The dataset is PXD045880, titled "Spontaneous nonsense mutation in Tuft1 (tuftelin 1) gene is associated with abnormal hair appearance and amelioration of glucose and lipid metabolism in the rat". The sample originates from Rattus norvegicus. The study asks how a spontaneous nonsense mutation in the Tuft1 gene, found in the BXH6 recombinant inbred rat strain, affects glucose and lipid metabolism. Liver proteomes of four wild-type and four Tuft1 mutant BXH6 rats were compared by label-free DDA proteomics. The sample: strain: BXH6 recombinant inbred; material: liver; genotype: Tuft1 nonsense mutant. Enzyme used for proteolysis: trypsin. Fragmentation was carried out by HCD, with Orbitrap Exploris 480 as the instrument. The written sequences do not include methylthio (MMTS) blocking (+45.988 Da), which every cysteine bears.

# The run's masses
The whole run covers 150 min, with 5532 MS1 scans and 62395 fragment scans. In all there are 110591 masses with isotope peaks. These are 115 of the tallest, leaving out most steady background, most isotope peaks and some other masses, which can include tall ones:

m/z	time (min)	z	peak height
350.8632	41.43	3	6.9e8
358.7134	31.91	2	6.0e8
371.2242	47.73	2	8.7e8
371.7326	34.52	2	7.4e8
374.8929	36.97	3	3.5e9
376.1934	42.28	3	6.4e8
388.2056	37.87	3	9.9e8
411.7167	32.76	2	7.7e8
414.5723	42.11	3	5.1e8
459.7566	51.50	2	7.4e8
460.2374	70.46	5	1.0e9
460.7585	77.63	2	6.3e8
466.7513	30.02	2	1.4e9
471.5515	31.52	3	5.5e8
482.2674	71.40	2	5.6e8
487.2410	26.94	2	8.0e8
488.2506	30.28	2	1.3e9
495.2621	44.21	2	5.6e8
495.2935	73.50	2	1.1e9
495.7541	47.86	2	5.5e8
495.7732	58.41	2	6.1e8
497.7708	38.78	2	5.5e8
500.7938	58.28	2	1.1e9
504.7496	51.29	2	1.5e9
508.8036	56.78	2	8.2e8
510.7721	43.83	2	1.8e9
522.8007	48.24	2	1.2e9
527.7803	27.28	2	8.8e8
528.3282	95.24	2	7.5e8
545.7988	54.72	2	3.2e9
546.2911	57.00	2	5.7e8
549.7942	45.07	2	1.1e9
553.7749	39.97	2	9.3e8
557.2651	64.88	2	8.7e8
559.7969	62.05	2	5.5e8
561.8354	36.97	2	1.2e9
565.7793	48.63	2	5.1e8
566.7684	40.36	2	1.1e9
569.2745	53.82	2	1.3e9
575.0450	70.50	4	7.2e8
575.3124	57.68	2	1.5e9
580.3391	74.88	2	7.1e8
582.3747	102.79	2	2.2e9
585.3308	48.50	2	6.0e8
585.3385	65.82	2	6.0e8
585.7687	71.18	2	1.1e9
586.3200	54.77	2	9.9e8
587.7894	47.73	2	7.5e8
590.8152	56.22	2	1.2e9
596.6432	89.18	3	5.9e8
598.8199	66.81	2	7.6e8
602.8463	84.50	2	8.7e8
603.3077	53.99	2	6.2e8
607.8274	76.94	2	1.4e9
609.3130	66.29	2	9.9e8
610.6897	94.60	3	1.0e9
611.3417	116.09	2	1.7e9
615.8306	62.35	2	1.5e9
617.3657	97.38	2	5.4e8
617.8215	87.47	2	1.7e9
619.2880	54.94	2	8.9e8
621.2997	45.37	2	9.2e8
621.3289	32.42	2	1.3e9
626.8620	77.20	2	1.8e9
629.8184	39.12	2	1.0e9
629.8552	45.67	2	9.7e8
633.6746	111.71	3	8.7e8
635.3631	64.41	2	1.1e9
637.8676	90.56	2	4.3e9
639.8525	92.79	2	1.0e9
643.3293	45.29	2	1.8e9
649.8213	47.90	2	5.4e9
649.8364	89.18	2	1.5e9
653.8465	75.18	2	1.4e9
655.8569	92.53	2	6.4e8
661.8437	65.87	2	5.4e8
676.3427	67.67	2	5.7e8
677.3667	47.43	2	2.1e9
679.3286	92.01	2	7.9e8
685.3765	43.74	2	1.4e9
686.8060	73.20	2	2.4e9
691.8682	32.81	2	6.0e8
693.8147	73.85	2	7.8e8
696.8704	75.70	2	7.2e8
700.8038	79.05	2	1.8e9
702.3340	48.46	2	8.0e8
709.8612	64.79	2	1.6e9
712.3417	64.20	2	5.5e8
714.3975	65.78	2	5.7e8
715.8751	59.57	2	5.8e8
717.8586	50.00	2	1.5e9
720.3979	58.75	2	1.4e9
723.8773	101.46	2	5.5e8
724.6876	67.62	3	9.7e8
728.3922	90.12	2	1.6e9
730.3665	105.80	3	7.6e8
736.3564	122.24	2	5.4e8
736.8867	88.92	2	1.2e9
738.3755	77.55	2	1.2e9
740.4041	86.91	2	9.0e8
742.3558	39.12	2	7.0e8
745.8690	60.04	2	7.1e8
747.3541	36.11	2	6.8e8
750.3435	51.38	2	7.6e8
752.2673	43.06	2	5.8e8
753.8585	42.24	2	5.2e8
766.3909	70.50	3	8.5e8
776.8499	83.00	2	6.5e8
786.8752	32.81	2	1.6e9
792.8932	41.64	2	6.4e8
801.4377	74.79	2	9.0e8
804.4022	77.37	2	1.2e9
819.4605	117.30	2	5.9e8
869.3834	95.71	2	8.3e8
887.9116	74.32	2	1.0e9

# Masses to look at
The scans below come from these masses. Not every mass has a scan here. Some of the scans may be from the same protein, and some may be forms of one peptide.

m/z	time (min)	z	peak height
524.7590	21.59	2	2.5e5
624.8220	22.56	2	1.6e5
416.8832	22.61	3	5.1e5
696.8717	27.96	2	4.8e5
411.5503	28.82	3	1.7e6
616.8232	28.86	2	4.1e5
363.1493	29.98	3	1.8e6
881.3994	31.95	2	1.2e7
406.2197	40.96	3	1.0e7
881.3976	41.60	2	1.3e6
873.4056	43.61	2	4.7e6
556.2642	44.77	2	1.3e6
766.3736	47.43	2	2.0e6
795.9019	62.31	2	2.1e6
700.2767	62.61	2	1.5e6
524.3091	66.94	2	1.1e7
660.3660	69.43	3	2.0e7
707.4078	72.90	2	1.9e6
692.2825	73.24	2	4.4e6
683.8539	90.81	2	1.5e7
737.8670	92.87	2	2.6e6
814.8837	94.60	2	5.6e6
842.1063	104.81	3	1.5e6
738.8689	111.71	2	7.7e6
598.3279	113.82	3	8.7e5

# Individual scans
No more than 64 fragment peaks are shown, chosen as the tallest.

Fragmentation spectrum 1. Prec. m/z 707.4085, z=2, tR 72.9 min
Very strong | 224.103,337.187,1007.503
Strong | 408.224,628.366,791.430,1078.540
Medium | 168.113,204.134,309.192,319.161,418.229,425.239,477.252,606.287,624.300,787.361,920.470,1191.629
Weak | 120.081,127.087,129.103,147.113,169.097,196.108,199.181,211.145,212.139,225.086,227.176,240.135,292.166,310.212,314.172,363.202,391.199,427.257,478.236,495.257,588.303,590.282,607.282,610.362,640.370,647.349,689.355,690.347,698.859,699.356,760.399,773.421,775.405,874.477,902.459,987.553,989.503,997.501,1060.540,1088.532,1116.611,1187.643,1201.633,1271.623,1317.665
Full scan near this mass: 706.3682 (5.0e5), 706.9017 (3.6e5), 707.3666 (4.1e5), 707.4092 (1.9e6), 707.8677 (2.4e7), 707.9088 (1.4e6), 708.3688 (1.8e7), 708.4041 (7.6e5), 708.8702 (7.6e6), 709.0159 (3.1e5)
Peptide: LLAELVQSSQVAR
Probability correct: 90%
Peak annotations:
y6	647.35
y7	775.41
y8	874.48
y9	987.55
y10	1116.61
y11	1187.64
b2	227.18
b4	427.26
a2	199.18

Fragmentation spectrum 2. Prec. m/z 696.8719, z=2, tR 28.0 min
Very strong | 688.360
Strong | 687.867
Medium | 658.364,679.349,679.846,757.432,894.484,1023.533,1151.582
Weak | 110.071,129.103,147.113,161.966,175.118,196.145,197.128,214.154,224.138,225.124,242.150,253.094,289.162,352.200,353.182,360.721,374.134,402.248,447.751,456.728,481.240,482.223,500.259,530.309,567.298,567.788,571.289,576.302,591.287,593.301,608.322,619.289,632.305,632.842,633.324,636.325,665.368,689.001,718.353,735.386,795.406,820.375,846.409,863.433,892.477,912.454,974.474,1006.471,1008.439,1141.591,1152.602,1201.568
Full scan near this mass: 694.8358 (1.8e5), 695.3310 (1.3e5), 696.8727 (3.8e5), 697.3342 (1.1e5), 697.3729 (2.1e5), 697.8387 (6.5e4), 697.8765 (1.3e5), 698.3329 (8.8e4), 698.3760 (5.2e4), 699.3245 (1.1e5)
Peptide: QLQEHVQQLNR
Probability correct: 99%
Peak annotations:
y1	175.12
y2	289.16
y3	402.25
y4	530.31
y5	658.36
y6	757.43
y7	894.48
y7++	447.75
y8	1023.53
y9	1151.58
y9++	576.30
y10++	632.84
b2	242.15
b6	735.39
b7	863.43
y9-H2O++	567.30
y9-NH3++	567.79
b2-H2O	224.14
b2-NH3	225.12
b3-H2O	352.20
b3-NH3	353.18
b4-H2O	481.24
b4-NH3	482.22
b5-NH3	619.29
b6-NH3	718.35
b7-NH3	846.41
b8-NH3	974.47
a2	214.15
prec-H2O++	687.87
prec-NH3++	688.36
immonium H	110.07

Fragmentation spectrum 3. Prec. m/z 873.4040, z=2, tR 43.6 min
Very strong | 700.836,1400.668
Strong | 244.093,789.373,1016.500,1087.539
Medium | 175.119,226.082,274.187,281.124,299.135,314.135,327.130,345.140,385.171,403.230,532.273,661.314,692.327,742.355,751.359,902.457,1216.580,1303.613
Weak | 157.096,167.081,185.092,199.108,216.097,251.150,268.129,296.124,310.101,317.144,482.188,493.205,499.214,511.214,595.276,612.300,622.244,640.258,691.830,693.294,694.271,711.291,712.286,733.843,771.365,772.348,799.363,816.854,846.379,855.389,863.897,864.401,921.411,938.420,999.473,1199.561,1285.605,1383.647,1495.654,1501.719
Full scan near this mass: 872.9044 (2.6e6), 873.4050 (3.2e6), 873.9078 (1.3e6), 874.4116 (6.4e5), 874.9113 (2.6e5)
Peptide: ENTPSEANLQEEEVR isolated at M+1
Probability correct: 90%
Peak annotations:
y1	175.12
y2	274.19
y3	403.23
y4	532.27
y5	661.31
y6	789.37
y7	902.46
y8	1016.50
y9	1087.54
y10	1216.58
y11	1303.61
y12	1400.67
y12++	700.84
y13	1501.72
y13++	751.36
b2	244.09
b3	345.14
y6-H2O	771.37
y6-NH3	772.35
y8-NH3	999.47
y10-NH3	1199.56
y11-H2O	1285.61
y12-NH3	1383.65
y12-H2O++	691.83
y12-NH3++	692.33
y13-H2O++	742.36
b2-H2O	226.08
b3-H2O	327.13
b5-H2O	511.21
b6-H2O	640.26
b7-H2O	711.29
b9-H2O	938.42
a2	216.10
a3	317.14
prec-H2O++	863.90
internal-PS-CO	157.10
internal-PS-H2O	167.08
internal-PS	185.09
internal-TP	199.11
internal-PSE-H2O	296.12
internal-PSE	314.14
internal-PSEA	385.17
internal-PSEAN	499.21
internal-PSEANL	612.30
prec-H2O++ isotope	864.40

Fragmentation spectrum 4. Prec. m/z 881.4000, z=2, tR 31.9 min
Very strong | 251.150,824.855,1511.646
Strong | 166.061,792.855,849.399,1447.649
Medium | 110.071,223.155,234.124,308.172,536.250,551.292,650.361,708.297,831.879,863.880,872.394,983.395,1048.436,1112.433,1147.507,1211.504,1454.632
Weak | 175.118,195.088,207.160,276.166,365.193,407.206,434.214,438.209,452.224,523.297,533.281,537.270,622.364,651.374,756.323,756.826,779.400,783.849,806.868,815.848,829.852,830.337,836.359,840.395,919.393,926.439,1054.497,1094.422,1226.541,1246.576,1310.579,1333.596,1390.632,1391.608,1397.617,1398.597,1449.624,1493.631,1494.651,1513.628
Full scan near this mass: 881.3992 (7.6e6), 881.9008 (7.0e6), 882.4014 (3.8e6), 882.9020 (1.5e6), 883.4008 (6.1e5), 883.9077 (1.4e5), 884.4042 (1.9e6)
Peptide: IHGGSVVEM(ox)QGDEMTR
Probability correct: 99%
Peak annotations:
y1	175.12
y2	276.17
y3	407.21
y4	536.25
y6	708.30
y7	836.36
y8	983.40
y9	1112.43
y10	1211.50
y11	1310.58
y13	1454.63
y14	1511.65
y14++	756.32
y15++	824.86
b2	251.15
b3	308.17
b4	365.19
b5	452.22
b6	551.29
b7	650.36
b8	779.40
b9	926.44
b10	1054.50
b12	1226.54
y8-CH4SO	919.39
y9-CH4SO	1048.44
y9-H2O	1094.42
y10-CH4SO	1147.51
y11-CH4SO	1246.58
y12-CH4SO	1333.60
y13-CH4SO	1390.63
y14-CH4SO	1447.65
y14-H2O	1493.63
y15-CH4SO++	792.86
y15-H2O++	815.85
b5-H2O	434.21
b6-H2O	533.28
a2	223.16
a6	523.30
a7	622.36
prec-CH4SO++	849.40
prec-H2O++	872.39
internal-HG	195.09
immonium H	110.07
y14++ isotope	756.83

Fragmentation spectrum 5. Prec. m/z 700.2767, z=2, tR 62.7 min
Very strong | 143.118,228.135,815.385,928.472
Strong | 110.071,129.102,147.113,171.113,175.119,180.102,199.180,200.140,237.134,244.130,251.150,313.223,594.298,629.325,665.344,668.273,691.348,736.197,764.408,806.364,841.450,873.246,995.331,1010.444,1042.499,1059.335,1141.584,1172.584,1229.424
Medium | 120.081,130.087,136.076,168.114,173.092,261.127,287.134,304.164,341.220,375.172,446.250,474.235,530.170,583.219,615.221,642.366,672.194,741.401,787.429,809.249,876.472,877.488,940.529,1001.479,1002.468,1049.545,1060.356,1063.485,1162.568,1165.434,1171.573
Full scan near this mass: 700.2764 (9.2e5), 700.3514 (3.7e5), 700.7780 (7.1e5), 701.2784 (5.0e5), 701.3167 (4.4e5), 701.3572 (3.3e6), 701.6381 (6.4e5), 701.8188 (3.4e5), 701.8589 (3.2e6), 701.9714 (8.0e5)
Peptide: AVGIWHCGSCM(ox)K
Probability correct: 99%
Peak annotations:
y1	147.11
y4	530.17
y6	736.20
y7	873.25
y8	1059.34
y10	1229.42
y10++	615.22
b2	171.11
b3	228.14
b4	341.22
y1-H2O	129.10
y1-NH3	130.09
y6-CH4SO	672.19
y8-CH4SO	995.33
y10-CH4SO	1165.43
a2	143.12
a3	200.14
a4	313.22
prec-CH4SO++	668.27
immonium H	110.07

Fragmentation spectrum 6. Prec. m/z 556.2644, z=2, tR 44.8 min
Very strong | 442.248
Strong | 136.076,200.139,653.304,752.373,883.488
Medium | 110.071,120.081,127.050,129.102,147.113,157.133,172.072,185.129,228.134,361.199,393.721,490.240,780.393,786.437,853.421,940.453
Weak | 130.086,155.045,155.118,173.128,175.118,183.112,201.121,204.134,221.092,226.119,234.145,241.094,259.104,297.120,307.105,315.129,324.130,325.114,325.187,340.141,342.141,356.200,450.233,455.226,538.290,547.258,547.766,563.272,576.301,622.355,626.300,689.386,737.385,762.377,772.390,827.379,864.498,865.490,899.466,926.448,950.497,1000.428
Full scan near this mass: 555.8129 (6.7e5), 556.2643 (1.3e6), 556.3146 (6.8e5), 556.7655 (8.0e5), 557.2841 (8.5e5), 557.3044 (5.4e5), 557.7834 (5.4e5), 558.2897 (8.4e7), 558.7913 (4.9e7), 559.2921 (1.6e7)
Peptide: GNSTVYEWR
Probability correct: 99%
Peak annotations:
y1	175.12
y2	361.20
y3	490.24
y4	653.30
y5	752.37
y6	853.42
y7	940.45
b2	172.07
b3	259.10
b2-NH3	155.05
b3-H2O	241.09
b4-H2O	342.14
prec-H2O++	547.26
immonium Y	136.08

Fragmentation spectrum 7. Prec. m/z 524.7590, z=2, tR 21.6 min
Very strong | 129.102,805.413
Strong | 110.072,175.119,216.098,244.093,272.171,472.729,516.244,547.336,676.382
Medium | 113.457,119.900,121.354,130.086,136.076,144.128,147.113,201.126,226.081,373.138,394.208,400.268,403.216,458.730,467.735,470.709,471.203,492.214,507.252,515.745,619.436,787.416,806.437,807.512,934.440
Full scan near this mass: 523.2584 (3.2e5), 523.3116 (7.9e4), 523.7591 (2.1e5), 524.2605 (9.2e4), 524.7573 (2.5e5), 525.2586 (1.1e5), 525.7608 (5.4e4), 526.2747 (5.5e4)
Peptide: NEEEFKPR
Probability correct: 99%
Peak annotations:
y1	175.12
y2	272.17
y3	400.27
y4	547.34
y5	676.38
y6	805.41
y6++	403.22
y7++	467.74
b2	244.09
b3	373.14
y6-H2O	787.42
y6-H2O++	394.21
y7-H2O++	458.73
b2-H2O	226.08
a2	216.10
prec-H2O++	515.75
prec-NH3++	516.24

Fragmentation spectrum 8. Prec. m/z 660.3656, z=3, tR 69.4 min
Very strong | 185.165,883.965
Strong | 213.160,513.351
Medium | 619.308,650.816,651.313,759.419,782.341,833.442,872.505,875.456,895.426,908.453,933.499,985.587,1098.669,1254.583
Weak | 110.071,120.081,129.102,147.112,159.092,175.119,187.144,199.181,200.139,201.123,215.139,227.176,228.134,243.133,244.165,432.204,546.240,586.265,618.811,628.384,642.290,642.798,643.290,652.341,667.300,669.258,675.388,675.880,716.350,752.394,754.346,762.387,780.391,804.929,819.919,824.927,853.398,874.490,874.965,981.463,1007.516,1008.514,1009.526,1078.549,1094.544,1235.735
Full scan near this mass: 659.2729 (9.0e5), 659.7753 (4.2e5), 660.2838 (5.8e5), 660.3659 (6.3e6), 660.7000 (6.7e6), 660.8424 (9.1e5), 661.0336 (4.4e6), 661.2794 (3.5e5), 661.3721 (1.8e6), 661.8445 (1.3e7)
Peptide: IVTGGSDNHLILMDLRPK
Probability correct: 99%
Peak annotations:
y1	147.11
y2	244.17
y4	513.35
y5	628.38
y6	759.42
y7	872.51
y8	985.59
y9	1098.67
y10	1235.74
y11++	675.39
y14++	804.93
y15++	833.44
y16++	883.97
y17++	933.50
b2	213.16
y1-H2O	129.10
y15-NH3++	824.93
y16-H2O++	874.97
y16-NH3++	875.46
b9-H2O++	432.20
a2	185.17
internal-LI-CO	199.18
internal-VT	201.12
internal-LI	227.18
immonium H	110.07
Likely also present: ELAVQIYEEAR (2+, m/z 660.84): y1 175.12, b2 243.13, y5 667.30, y6 780.39, y7 908.45, y8 1007.52, y9 1078.55

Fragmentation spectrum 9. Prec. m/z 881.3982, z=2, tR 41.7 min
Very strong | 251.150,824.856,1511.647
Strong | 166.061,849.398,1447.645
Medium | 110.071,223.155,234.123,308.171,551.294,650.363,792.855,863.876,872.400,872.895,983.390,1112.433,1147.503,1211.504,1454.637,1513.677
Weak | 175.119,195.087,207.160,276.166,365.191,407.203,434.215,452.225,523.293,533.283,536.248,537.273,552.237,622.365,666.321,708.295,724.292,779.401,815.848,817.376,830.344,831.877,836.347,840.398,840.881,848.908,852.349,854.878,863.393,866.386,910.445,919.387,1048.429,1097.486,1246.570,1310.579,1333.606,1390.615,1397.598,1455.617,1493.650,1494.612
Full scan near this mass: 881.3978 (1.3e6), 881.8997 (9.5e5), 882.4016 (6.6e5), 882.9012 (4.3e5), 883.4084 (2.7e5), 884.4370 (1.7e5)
The same precursor as scan 4, but 10 min later. A modification may sit on another residue here, which would move the fragments between the two sites. The peaks in common include scan 4's y1, y2, y8, y9, y10, y11, y14 and y15++.
Peptide: IHGGSVVEMQGDEM(ox)TR
Probability correct: 65%
Could also be: IHGGSVVEM(ox)QGDEMTR (prob. 30%)
The doubt is over which residue is modified.
Peak annotations (best match):
y1	175.12
y2	276.17
y6	724.29
y7	852.35
y8	983.39
y9	1112.43
y10	1211.50
y11	1310.58
y12	1397.60
y14	1511.65
y15++	824.86
b2	251.15
b3	308.17
b4	365.19
b5	452.23
b6	551.29
b7	650.36
b8	779.40
b9	910.45
y8-CH4SO	919.39
y9-CH4SO	1048.43
y10-CH4SO	1147.50
y11-CH4SO	1246.57
y12-CH4SO	1333.61
y14-CH4SO	1447.65
y14-NH3	1494.61
y15-CH4SO++	792.86
y15-H2O++	815.85
b5-H2O	434.22
b6-H2O	533.28
a2	223.16
a7	622.37
prec-CH4SO++	849.40
prec-H2O++	872.40
internal-HG	195.09
immonium H	110.07
prec-H2O++ isotope	872.90

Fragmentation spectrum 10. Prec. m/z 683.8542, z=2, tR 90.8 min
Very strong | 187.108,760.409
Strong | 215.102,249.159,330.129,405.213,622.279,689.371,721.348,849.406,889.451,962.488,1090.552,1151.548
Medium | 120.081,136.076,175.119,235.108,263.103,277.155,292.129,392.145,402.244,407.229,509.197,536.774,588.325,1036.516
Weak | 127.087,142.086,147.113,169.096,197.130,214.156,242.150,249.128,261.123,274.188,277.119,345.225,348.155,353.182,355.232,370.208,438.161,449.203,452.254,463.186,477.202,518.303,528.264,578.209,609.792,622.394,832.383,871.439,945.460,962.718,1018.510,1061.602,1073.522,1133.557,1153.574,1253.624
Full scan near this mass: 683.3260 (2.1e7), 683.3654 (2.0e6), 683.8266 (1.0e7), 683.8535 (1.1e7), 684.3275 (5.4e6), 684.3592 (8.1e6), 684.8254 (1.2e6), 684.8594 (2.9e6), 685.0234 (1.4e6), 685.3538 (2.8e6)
Peptide: IYQLQVLANCR
Probability correct: 99%
Peak annotations:
y1	175.12
y3	438.16
y4	509.20
y5	622.28
y6	721.35
y7	849.41
y8	962.49
y9	1090.55
y10	1253.62
b2	277.16
b3	405.21
b4	518.30
y7-NH3	832.38
y8-NH3	945.46
y9-NH3	1073.52
a2	249.16
internal-QLQ	370.21
immonium Y	136.08

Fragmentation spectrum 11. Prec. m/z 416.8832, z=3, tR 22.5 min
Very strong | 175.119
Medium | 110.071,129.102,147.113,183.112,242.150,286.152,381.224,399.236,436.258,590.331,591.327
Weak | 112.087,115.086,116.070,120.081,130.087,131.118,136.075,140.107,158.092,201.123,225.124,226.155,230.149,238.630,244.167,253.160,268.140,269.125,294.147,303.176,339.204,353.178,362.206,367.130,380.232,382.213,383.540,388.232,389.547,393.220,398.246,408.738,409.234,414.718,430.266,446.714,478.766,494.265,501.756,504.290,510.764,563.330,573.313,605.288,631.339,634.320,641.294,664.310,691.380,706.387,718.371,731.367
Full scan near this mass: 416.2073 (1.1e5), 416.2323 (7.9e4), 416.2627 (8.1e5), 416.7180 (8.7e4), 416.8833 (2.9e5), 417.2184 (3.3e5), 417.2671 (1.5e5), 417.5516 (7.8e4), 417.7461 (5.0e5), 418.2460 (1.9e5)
Peptide: EVKPPGM(ox)TVM(ox)K
Probability correct: 99%
Peak annotations:
y1	147.11
y2	294.15
y3	393.22
y4	494.27
y5	641.29
y8++	446.71
y9++	510.76
y1-H2O	129.10
y1-NH3	130.09
y2-CH4SO	230.15
y4-CH4SO	430.27
y4-H2O++	238.63
y6-CH4SO	634.32
y8-CH4SO++	414.72
y9-CH4SO++	478.77
y9-H2O++	501.76
b3-H2O	339.20
b4-H2O	436.26
b6-H2O	590.33
b7-CH4SO	691.38
a2	201.12

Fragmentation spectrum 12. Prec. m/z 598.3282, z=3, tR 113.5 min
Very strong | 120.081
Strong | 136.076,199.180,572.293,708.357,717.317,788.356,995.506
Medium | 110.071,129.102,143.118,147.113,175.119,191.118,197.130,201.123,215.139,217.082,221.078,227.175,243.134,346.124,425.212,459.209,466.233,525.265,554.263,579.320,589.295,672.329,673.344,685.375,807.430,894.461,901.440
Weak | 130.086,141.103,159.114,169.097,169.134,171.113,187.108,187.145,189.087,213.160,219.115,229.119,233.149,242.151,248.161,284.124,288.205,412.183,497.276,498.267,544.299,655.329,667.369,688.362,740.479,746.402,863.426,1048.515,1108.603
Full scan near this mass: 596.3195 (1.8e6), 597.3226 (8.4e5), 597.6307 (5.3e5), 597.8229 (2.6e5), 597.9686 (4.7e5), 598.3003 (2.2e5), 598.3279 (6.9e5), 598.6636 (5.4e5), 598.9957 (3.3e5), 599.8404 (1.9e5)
Peptide: IISEEIITSVELSMTK
Probability correct: 99%
Peak annotations:
y1	147.11
y2	248.16
y4	466.23
y5	579.32
y6	708.36
y7	807.43
y8	894.46
y9	995.51
y9++	498.27
y10	1108.60
b2	227.18
b5	572.29
b6	685.38
y1-H2O	129.10
y1-NH3	130.09
b6-H2O	667.37
a2	199.18
a5	544.30
internal-SEE	346.12
internal-ISEE	459.21

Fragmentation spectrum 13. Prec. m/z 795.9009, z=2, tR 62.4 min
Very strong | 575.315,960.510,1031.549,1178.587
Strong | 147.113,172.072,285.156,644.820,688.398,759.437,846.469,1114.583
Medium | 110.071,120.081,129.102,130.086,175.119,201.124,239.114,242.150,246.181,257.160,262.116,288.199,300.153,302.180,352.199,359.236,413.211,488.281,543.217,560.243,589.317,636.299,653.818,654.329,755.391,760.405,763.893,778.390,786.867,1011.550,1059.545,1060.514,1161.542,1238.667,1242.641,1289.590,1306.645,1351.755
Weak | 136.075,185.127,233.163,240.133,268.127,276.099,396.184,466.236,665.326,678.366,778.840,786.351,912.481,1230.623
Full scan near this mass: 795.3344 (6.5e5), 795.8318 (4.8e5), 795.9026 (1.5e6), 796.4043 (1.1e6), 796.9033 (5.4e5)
Peptide: GNIQM(ox)ANSAISEALR
Probability correct: 99%
Peak annotations:
y1	175.12
y2	288.20
y3	359.24
y4	488.28
y5	575.32
y6	688.40
y7	759.44
y8	846.47
y9	960.51
y10	1031.55
y11	1178.59
y12	1306.65
y12++	653.82
b2	172.07
b3	285.16
b4	413.21
b5	560.24
y11-CH4SO	1114.58
y12-CH4SO	1242.64
y12-H2O++	644.82
b3-NH3	268.13
b4-NH3	396.18
b5-NH3	543.22
a3	257.16
internal-AI	185.13
internal-IS	201.12
internal-IQ	242.15
internal-QM(ox)	276.10

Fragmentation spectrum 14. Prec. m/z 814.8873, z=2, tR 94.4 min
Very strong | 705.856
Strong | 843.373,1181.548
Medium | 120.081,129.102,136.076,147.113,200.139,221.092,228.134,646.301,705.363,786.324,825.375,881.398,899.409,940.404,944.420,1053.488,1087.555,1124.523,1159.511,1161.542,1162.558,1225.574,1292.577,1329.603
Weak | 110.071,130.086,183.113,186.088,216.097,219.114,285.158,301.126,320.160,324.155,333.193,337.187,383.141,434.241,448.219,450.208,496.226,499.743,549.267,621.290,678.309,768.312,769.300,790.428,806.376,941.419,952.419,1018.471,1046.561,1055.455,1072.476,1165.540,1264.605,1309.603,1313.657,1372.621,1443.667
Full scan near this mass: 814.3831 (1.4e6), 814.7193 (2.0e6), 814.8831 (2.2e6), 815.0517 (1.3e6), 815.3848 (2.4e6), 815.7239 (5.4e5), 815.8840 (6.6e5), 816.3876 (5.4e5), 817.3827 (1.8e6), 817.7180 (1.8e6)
Peptide: YGVQGALDFEDTWK
Probability correct: 99%
Peak annotations:
y1	147.11
y2	333.19
y3	434.24
y4	549.27
y5	678.31
y6	825.38
y7	940.40
y8	1053.49
y9	1124.52
y10	1181.55
y11	1309.60
b2	221.09
b3	320.16
b4	448.22
y1-H2O	129.10
y1-NH3	130.09
y11-NH3	1292.58
y11-H2O++	646.30
prec-NH3++	806.38
internal-GVQ	285.16
immonium F	120.08
immonium Y	136.08

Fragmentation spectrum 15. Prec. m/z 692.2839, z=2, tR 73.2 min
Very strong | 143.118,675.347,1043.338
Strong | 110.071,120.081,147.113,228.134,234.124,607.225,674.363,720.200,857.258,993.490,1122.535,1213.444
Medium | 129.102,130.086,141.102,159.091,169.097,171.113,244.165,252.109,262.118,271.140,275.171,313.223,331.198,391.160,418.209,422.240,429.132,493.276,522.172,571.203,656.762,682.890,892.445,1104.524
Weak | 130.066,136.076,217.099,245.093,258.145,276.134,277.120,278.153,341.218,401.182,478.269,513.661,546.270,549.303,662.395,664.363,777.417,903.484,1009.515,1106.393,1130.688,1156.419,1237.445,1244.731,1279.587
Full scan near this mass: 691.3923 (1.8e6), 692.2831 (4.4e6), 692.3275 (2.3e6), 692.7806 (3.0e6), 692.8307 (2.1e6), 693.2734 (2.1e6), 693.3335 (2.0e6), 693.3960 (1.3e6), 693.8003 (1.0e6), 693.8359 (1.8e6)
Compared with scan 5, this peptide measures about 15.99 Da lighter. Shared peaks include that scan's b2, b3, b4 and y1. Shifted by that mass, divided by the ion's charge: scan 5's y6 to 720.20, y7 to 857.26, y8 to 1043.34, y10 to 1213.44, y10++ to 607.23.
Peptide: AVGIWHCGSCMK
Probability correct: 99%
Peak annotations:
y1	147.11
y2	278.15
y5	571.20
y6	720.20
y7	857.26
y7++	429.13
y8	1043.34
y8++	522.17
y9	1156.42
y10	1213.44
y10++	607.23
y11++	656.76
b2	171.11
b3	228.13
b4	341.22
b6	664.36
b10	1106.39
b11	1237.45
y1-H2O	129.10
y1-NH3	130.09
y8-NH3++	513.66
a2	143.12
a4	313.22
immonium H	110.07
immonium W	159.09

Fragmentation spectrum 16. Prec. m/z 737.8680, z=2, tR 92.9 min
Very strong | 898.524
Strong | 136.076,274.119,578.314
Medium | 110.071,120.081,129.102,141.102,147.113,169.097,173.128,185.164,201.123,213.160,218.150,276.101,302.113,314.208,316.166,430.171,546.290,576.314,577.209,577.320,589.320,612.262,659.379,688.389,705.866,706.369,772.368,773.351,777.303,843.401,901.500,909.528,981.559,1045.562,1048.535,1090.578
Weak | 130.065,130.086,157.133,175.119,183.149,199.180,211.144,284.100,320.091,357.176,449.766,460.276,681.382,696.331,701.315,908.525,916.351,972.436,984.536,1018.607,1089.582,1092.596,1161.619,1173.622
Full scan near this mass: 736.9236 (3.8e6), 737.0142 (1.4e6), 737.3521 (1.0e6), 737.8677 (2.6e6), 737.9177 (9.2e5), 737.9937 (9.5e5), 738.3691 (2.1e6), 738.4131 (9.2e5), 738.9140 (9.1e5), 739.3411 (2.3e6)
Peptide: DWQM(ox)PLVELEAK
Probability correct: 99%
Peak annotations:
y1	147.11
y2	218.15
y4	460.28
y5	589.32
y6	688.39
y8	898.52
y8++	449.77
y9	1045.56
y10	1173.62
b2	302.11
b3	430.17
b4	577.21
y1-H2O	129.10
y1-NH3	130.09
y2-NH3	201.12
y9-CH4SO	981.56
y10-H2O++	578.31
b2-H2O	284.10
a2	274.12
prec-CH4SO++	705.87
internal-PLVELE	681.38
prec-CH4SO++ isotope	706.37

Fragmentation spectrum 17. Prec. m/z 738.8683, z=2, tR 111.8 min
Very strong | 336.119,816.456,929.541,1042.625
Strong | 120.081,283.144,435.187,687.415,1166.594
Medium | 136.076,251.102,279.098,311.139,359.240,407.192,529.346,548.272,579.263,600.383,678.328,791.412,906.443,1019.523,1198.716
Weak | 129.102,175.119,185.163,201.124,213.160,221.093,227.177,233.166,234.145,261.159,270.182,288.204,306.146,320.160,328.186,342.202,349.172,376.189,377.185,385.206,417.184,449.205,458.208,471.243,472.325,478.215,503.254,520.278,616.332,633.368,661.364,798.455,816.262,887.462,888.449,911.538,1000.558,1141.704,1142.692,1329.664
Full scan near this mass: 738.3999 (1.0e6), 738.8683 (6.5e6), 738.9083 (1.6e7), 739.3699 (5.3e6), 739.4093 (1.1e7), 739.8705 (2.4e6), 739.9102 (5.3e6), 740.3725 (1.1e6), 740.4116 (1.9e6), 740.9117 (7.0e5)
Peptide: FYFLDIVTEDSK
Probability correct: 99%
Peak annotations:
y2	234.15
y3	349.17
y4	478.22
y5	579.26
y6	678.33
y7	791.41
y8	906.44
y9	1019.52
y10	1166.59
y11	1329.66
b2	311.14
b3	458.21
y1-H2O	129.10
a2	283.14
internal-DIV	328.19
internal-LDI	342.20
internal-FLD	376.19
immonium F	120.08
immonium Y	136.08
Likely also present: DYGVLLESAGIALR (2+, m/z 738.91): y1 175.12, b2 279.10, y2 288.20, b3 336.12, y3 359.24, b4 435.19, y4 472.33, y5 529.35, b5 548.27, y6 600.38, y7 687.42, y8 816.46, y9 929.54, y10 1042.63, y12 1198.72

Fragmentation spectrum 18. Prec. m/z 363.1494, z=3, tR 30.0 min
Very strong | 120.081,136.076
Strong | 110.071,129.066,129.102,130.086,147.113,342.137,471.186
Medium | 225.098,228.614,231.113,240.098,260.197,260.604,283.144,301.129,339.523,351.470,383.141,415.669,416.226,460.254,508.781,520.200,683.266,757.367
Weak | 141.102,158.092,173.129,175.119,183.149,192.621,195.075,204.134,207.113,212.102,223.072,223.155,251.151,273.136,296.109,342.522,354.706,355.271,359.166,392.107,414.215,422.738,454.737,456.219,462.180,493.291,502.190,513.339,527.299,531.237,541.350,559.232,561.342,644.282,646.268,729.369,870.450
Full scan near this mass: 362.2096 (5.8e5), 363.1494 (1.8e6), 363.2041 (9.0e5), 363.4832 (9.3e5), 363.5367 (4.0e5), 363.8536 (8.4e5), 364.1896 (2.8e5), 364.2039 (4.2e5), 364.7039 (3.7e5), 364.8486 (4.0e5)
Peptide: EQFYHSCK
Probability correct: 99%
Peak annotations:
y1	147.11
y2	296.11
y3	383.14
y4	520.20
y4++	260.60
y5	683.27
y5++	342.14
y6++	415.67
y1-H2O	129.10
y1-NH3	130.09
y4-H2O	502.19
y7-NH3++	471.19
b2-H2O	240.10
internal-HS	225.10
internal-YH-CO	273.14
internal-YH	301.13
immonium H	110.07
immonium F	120.08
immonium Y	136.08

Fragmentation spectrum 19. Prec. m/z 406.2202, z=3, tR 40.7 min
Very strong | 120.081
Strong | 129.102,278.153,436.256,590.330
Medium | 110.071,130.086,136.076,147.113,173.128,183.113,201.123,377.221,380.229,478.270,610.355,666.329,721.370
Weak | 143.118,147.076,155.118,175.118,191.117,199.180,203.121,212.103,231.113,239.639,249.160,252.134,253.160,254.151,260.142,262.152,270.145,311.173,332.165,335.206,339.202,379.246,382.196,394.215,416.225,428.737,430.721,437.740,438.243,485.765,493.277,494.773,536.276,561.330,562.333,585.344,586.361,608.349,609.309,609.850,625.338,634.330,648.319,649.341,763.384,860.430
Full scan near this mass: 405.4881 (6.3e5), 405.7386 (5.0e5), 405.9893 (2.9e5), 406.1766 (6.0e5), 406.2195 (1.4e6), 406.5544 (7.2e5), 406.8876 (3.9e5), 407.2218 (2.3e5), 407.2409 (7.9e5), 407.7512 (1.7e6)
Compared with scan 11, the neutral mass is about 31.99 Da lighter. The peaks in common include scan 11's y1. Moved by the same mass, divided by the ion's charge: scan 11's y5 to 609.31, y8++ to 430.72, y9++ to 494.77.
Peptide: EVKPPGMTVMK
Probability correct: 99%
Peak annotations:
y1	147.11
y2	278.15
y3	377.22
y4	478.27
y4++	239.64
y5	609.31
y6	666.33
y7	763.38
y7++	382.20
y8	860.43
y8++	430.72
y9++	494.77
y1-H2O	129.10
y1-NH3	130.09
y2-H2O	260.14
y6-H2O	648.32
y9-H2O++	485.77
b3-H2O	339.20
b4-H2O	436.26
b6-H2O	590.33
b7-H2O	721.37
a2	201.12
internal-PPG	252.13
internal-MTV	332.17
internal-KPPG	380.23

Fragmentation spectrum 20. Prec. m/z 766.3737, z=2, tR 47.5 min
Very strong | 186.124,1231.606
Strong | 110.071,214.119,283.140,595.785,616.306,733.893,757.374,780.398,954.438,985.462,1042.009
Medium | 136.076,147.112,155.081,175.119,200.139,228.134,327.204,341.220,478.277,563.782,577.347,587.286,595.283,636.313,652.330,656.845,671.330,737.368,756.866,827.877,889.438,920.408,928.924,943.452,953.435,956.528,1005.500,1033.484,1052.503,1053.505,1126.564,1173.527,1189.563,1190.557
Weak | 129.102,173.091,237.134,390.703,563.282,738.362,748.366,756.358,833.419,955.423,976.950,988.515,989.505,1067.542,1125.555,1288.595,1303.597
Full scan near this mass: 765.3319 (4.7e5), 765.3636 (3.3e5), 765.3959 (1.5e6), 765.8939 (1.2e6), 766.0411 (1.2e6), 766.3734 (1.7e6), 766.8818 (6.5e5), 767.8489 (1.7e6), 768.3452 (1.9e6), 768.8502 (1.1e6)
Peptide: ATQPETAEEVTDLK
Probability correct: 90%
Peak annotations:
y1	147.11
y7	833.42
y9	1005.50
y11	1231.61
y11++	616.31
b2	173.09
y1-H2O	129.10
y12-H2O++	671.33
b2-H2O	155.08
b3-H2O	283.14
prec-H2O++	757.37
Likely also present: NLLHVTDTGVGM(ox)TR (2+, m/z 765.39): y1 175.12, b2 228.13, b3 341.22, b4 478.28, b5 577.35, y6 636.31, y9 953.44, y10 1052.50, y11 1189.56

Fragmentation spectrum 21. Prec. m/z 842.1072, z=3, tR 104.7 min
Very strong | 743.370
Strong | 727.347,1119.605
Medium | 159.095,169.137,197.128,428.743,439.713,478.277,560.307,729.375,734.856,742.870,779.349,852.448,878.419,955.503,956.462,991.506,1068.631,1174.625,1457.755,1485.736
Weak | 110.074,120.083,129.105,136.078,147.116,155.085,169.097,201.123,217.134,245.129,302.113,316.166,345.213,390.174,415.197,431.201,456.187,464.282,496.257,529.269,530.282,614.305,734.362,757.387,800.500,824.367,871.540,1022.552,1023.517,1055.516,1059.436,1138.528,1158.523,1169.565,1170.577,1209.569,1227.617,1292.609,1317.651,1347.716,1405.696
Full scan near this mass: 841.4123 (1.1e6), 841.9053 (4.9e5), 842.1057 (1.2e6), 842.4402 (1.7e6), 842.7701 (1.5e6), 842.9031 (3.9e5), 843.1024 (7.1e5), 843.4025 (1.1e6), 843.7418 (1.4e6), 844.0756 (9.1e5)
Peptide: HPSM(ox)PNVVIWDLPGIGTTTFPTK
Probability correct: 90%
Peak annotations:
y3	345.21
y8	852.45
y10	1022.55
y11	1119.61
y11++	560.31
y13	1347.72
b7	779.35
b8	878.42
b8++	439.71
b9	991.51
b9++	496.26
b11	1292.61
b12	1405.70
b8-NH3++	431.20
b13-H2O++	742.87
b13-NH3++	743.37
internal-FP-CO	217.13
internal-FP	245.13
internal-WD	302.11
internal-IWD	415.20

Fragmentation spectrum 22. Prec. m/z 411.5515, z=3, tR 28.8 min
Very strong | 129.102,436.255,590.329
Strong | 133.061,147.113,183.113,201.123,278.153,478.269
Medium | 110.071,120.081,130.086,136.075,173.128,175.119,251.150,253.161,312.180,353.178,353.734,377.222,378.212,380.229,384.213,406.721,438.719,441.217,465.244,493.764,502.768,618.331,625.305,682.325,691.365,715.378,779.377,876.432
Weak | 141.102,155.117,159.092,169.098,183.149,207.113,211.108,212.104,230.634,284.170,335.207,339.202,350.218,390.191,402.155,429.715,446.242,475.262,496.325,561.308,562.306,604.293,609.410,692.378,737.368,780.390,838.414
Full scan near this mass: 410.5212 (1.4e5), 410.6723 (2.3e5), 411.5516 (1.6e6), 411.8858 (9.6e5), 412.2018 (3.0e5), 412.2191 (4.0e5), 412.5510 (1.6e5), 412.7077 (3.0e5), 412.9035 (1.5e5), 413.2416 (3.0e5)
Relative to scan 11, the neutral mass is about 16.00 Da lighter. The peaks in common include that scan's y1. Moved by the same mass, divided by the ion's charge: scan 11's y2 to 278.15, y3 to 377.22, y4 to 478.27, y5 to 625.31, y8++ to 438.72.
Peptide: EVKPPGM(ox)TVMK
Probability correct: 99%
Peak annotations:
y1	147.11
y2	278.15
y3	377.22
y4	478.27
y5	625.31
y6	682.33
y7	779.38
y7++	390.19
y8	876.43
y8++	438.72
y9++	502.77
y1-H2O	129.10
y1-NH3	130.09
y4-H2O++	230.63
y5-CH4SO	561.31
y6-CH4SO	618.33
y7-CH4SO	715.38
y8-CH4SO++	406.72
y8-H2O++	429.72
y9-H2O++	493.76
b2-H2O	211.11
b3-H2O	339.20
b4-H2O	436.26
b6-H2O	590.33
b7-H2O	737.37
b8-H2O	838.41
a2	201.12
internal-KPPG	380.23

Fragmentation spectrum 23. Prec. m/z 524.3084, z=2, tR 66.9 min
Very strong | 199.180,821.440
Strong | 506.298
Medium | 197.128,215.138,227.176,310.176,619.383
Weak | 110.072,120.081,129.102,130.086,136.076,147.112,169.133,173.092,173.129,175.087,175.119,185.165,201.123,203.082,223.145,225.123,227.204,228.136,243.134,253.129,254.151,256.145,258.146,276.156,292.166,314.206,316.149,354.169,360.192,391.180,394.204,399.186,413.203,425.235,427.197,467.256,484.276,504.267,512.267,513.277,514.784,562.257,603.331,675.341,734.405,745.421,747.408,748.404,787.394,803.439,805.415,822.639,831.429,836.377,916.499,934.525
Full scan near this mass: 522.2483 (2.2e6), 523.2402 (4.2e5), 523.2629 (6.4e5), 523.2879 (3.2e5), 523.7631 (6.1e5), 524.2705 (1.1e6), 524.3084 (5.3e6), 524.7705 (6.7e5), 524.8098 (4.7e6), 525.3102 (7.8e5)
Peptide: LISDLPVYK
Probability correct: 99%
Peak annotations:
y1	147.11
y2	310.18
y4	506.30
y5	619.38
y6	734.41
y7	821.44
y8	934.53
b2	227.18
b3	314.21
y1-H2O	129.10
y1-NH3	130.09
y2-H2O	292.17
y7-H2O	803.44
a2	199.18
internal-PV-CO	169.13
internal-IS-CO	173.13
internal-PV	197.13
internal-IS	201.12
internal-ISD	316.15
internal-PVY	360.19
internal-SDLP	413.20
immonium Y	136.08

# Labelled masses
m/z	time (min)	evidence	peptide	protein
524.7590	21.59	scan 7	NEEEFKPR	Interferon-gamma-inducible GTPase Ifgga1 protein (Q4V797)
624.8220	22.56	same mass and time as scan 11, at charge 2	EVKPPGM(ox)TVM(ox)K	Phyh
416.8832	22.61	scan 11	EVKPPGM(ox)TVM(ox)K	Phyh
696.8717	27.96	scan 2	QLQEHVQQLNR	Fyco1
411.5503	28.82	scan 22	EVKPPGM(ox)TVMK	Phyh
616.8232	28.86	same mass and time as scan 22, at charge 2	EVKPPGM(ox)TVMK	Phyh
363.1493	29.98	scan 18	EQFYHSCK	Cdk5rap3
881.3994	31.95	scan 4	IHGGSVVEM(ox)QGDEMTR	Idh1
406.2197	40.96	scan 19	EVKPPGMTVMK	Phyh
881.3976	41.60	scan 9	IHGGSVVEMQGDEM(ox)TR (site uncertain)	Idh1
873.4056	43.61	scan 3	ENTPSEANLQEEEVR isolated at M+1	-
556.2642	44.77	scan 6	GNSTVYEWR	Cdk5rap3
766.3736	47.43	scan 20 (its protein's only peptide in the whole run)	ATQPETAEEVTDLK	Shtn1 (rests on one peptide)
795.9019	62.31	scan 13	GNIQM(ox)ANSAISEALR	Interferon-gamma-inducible GTPase Ifgga1 protein (Q4V797)
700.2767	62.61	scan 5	AVGIWHCGSCM(ox)K	Rpl37a
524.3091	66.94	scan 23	LISDLPVYK	Interferon-gamma-inducible GTPase Ifgga1 protein (Q4V797)
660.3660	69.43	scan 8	IVTGGSDNHLILMDLRPK	Shmt1
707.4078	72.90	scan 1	LLAELVQSSQVAR	Entpd8
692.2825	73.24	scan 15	AVGIWHCGSCMK	Rpl37a
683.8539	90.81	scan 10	IYQLQVLANCR	Shmt1
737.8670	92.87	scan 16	DWQM(ox)PLVELEAK	Interferon-gamma-inducible GTPase Ifgga1 protein (Q4V797)
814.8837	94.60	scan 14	YGVQGALDFEDTWK	Phyh
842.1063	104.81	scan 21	HPSM(ox)PNVVIWDLPGIGTTTFPTK	Interferon-gamma-inducible GTPase Ifgga1 protein (Q4V797)
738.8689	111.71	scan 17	FYFLDIVTEDSK	Interferon-gamma-inducible GTPase Ifgga1 protein (Q4V797)
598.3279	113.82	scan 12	IISEEIITSVELSMTK	Interferon-gamma-inducible GTPase Ifgga1 protein (Q4V797)

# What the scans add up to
- Scans 6 and 18: 2 peptides of CDK5 regulatory subunit-associated protein 3 (Cdk5rap3, Q9JLH7). These scans cover residues 159-166 and 233-241 of its 504 residues.
- Scans 7, 12, 13, 16, 17, 21 and 23: 7 peptides of Interferon-gamma-inducible GTPase Ifgga1 protein (RGD1309362, Q4V797). These scans cover residues 32-62, 115-137, 190-197, 246-254, 332-343 and 391-402 of its 417 residues.
- Scans 8 and 10: 2 peptides of Serine hydroxymethyltransferase (Shmt1, Q6TXG7). These scans cover residues 523-533 and 546-563 of its 681 residues.
- Scans 11, 14, 19 and 22: 2 peptides of Phytanoyl-CoA dioxygenase, peroxisomal (Phyh, P57093). These scans cover residues 92-102 and 312-325 of its 338 residues.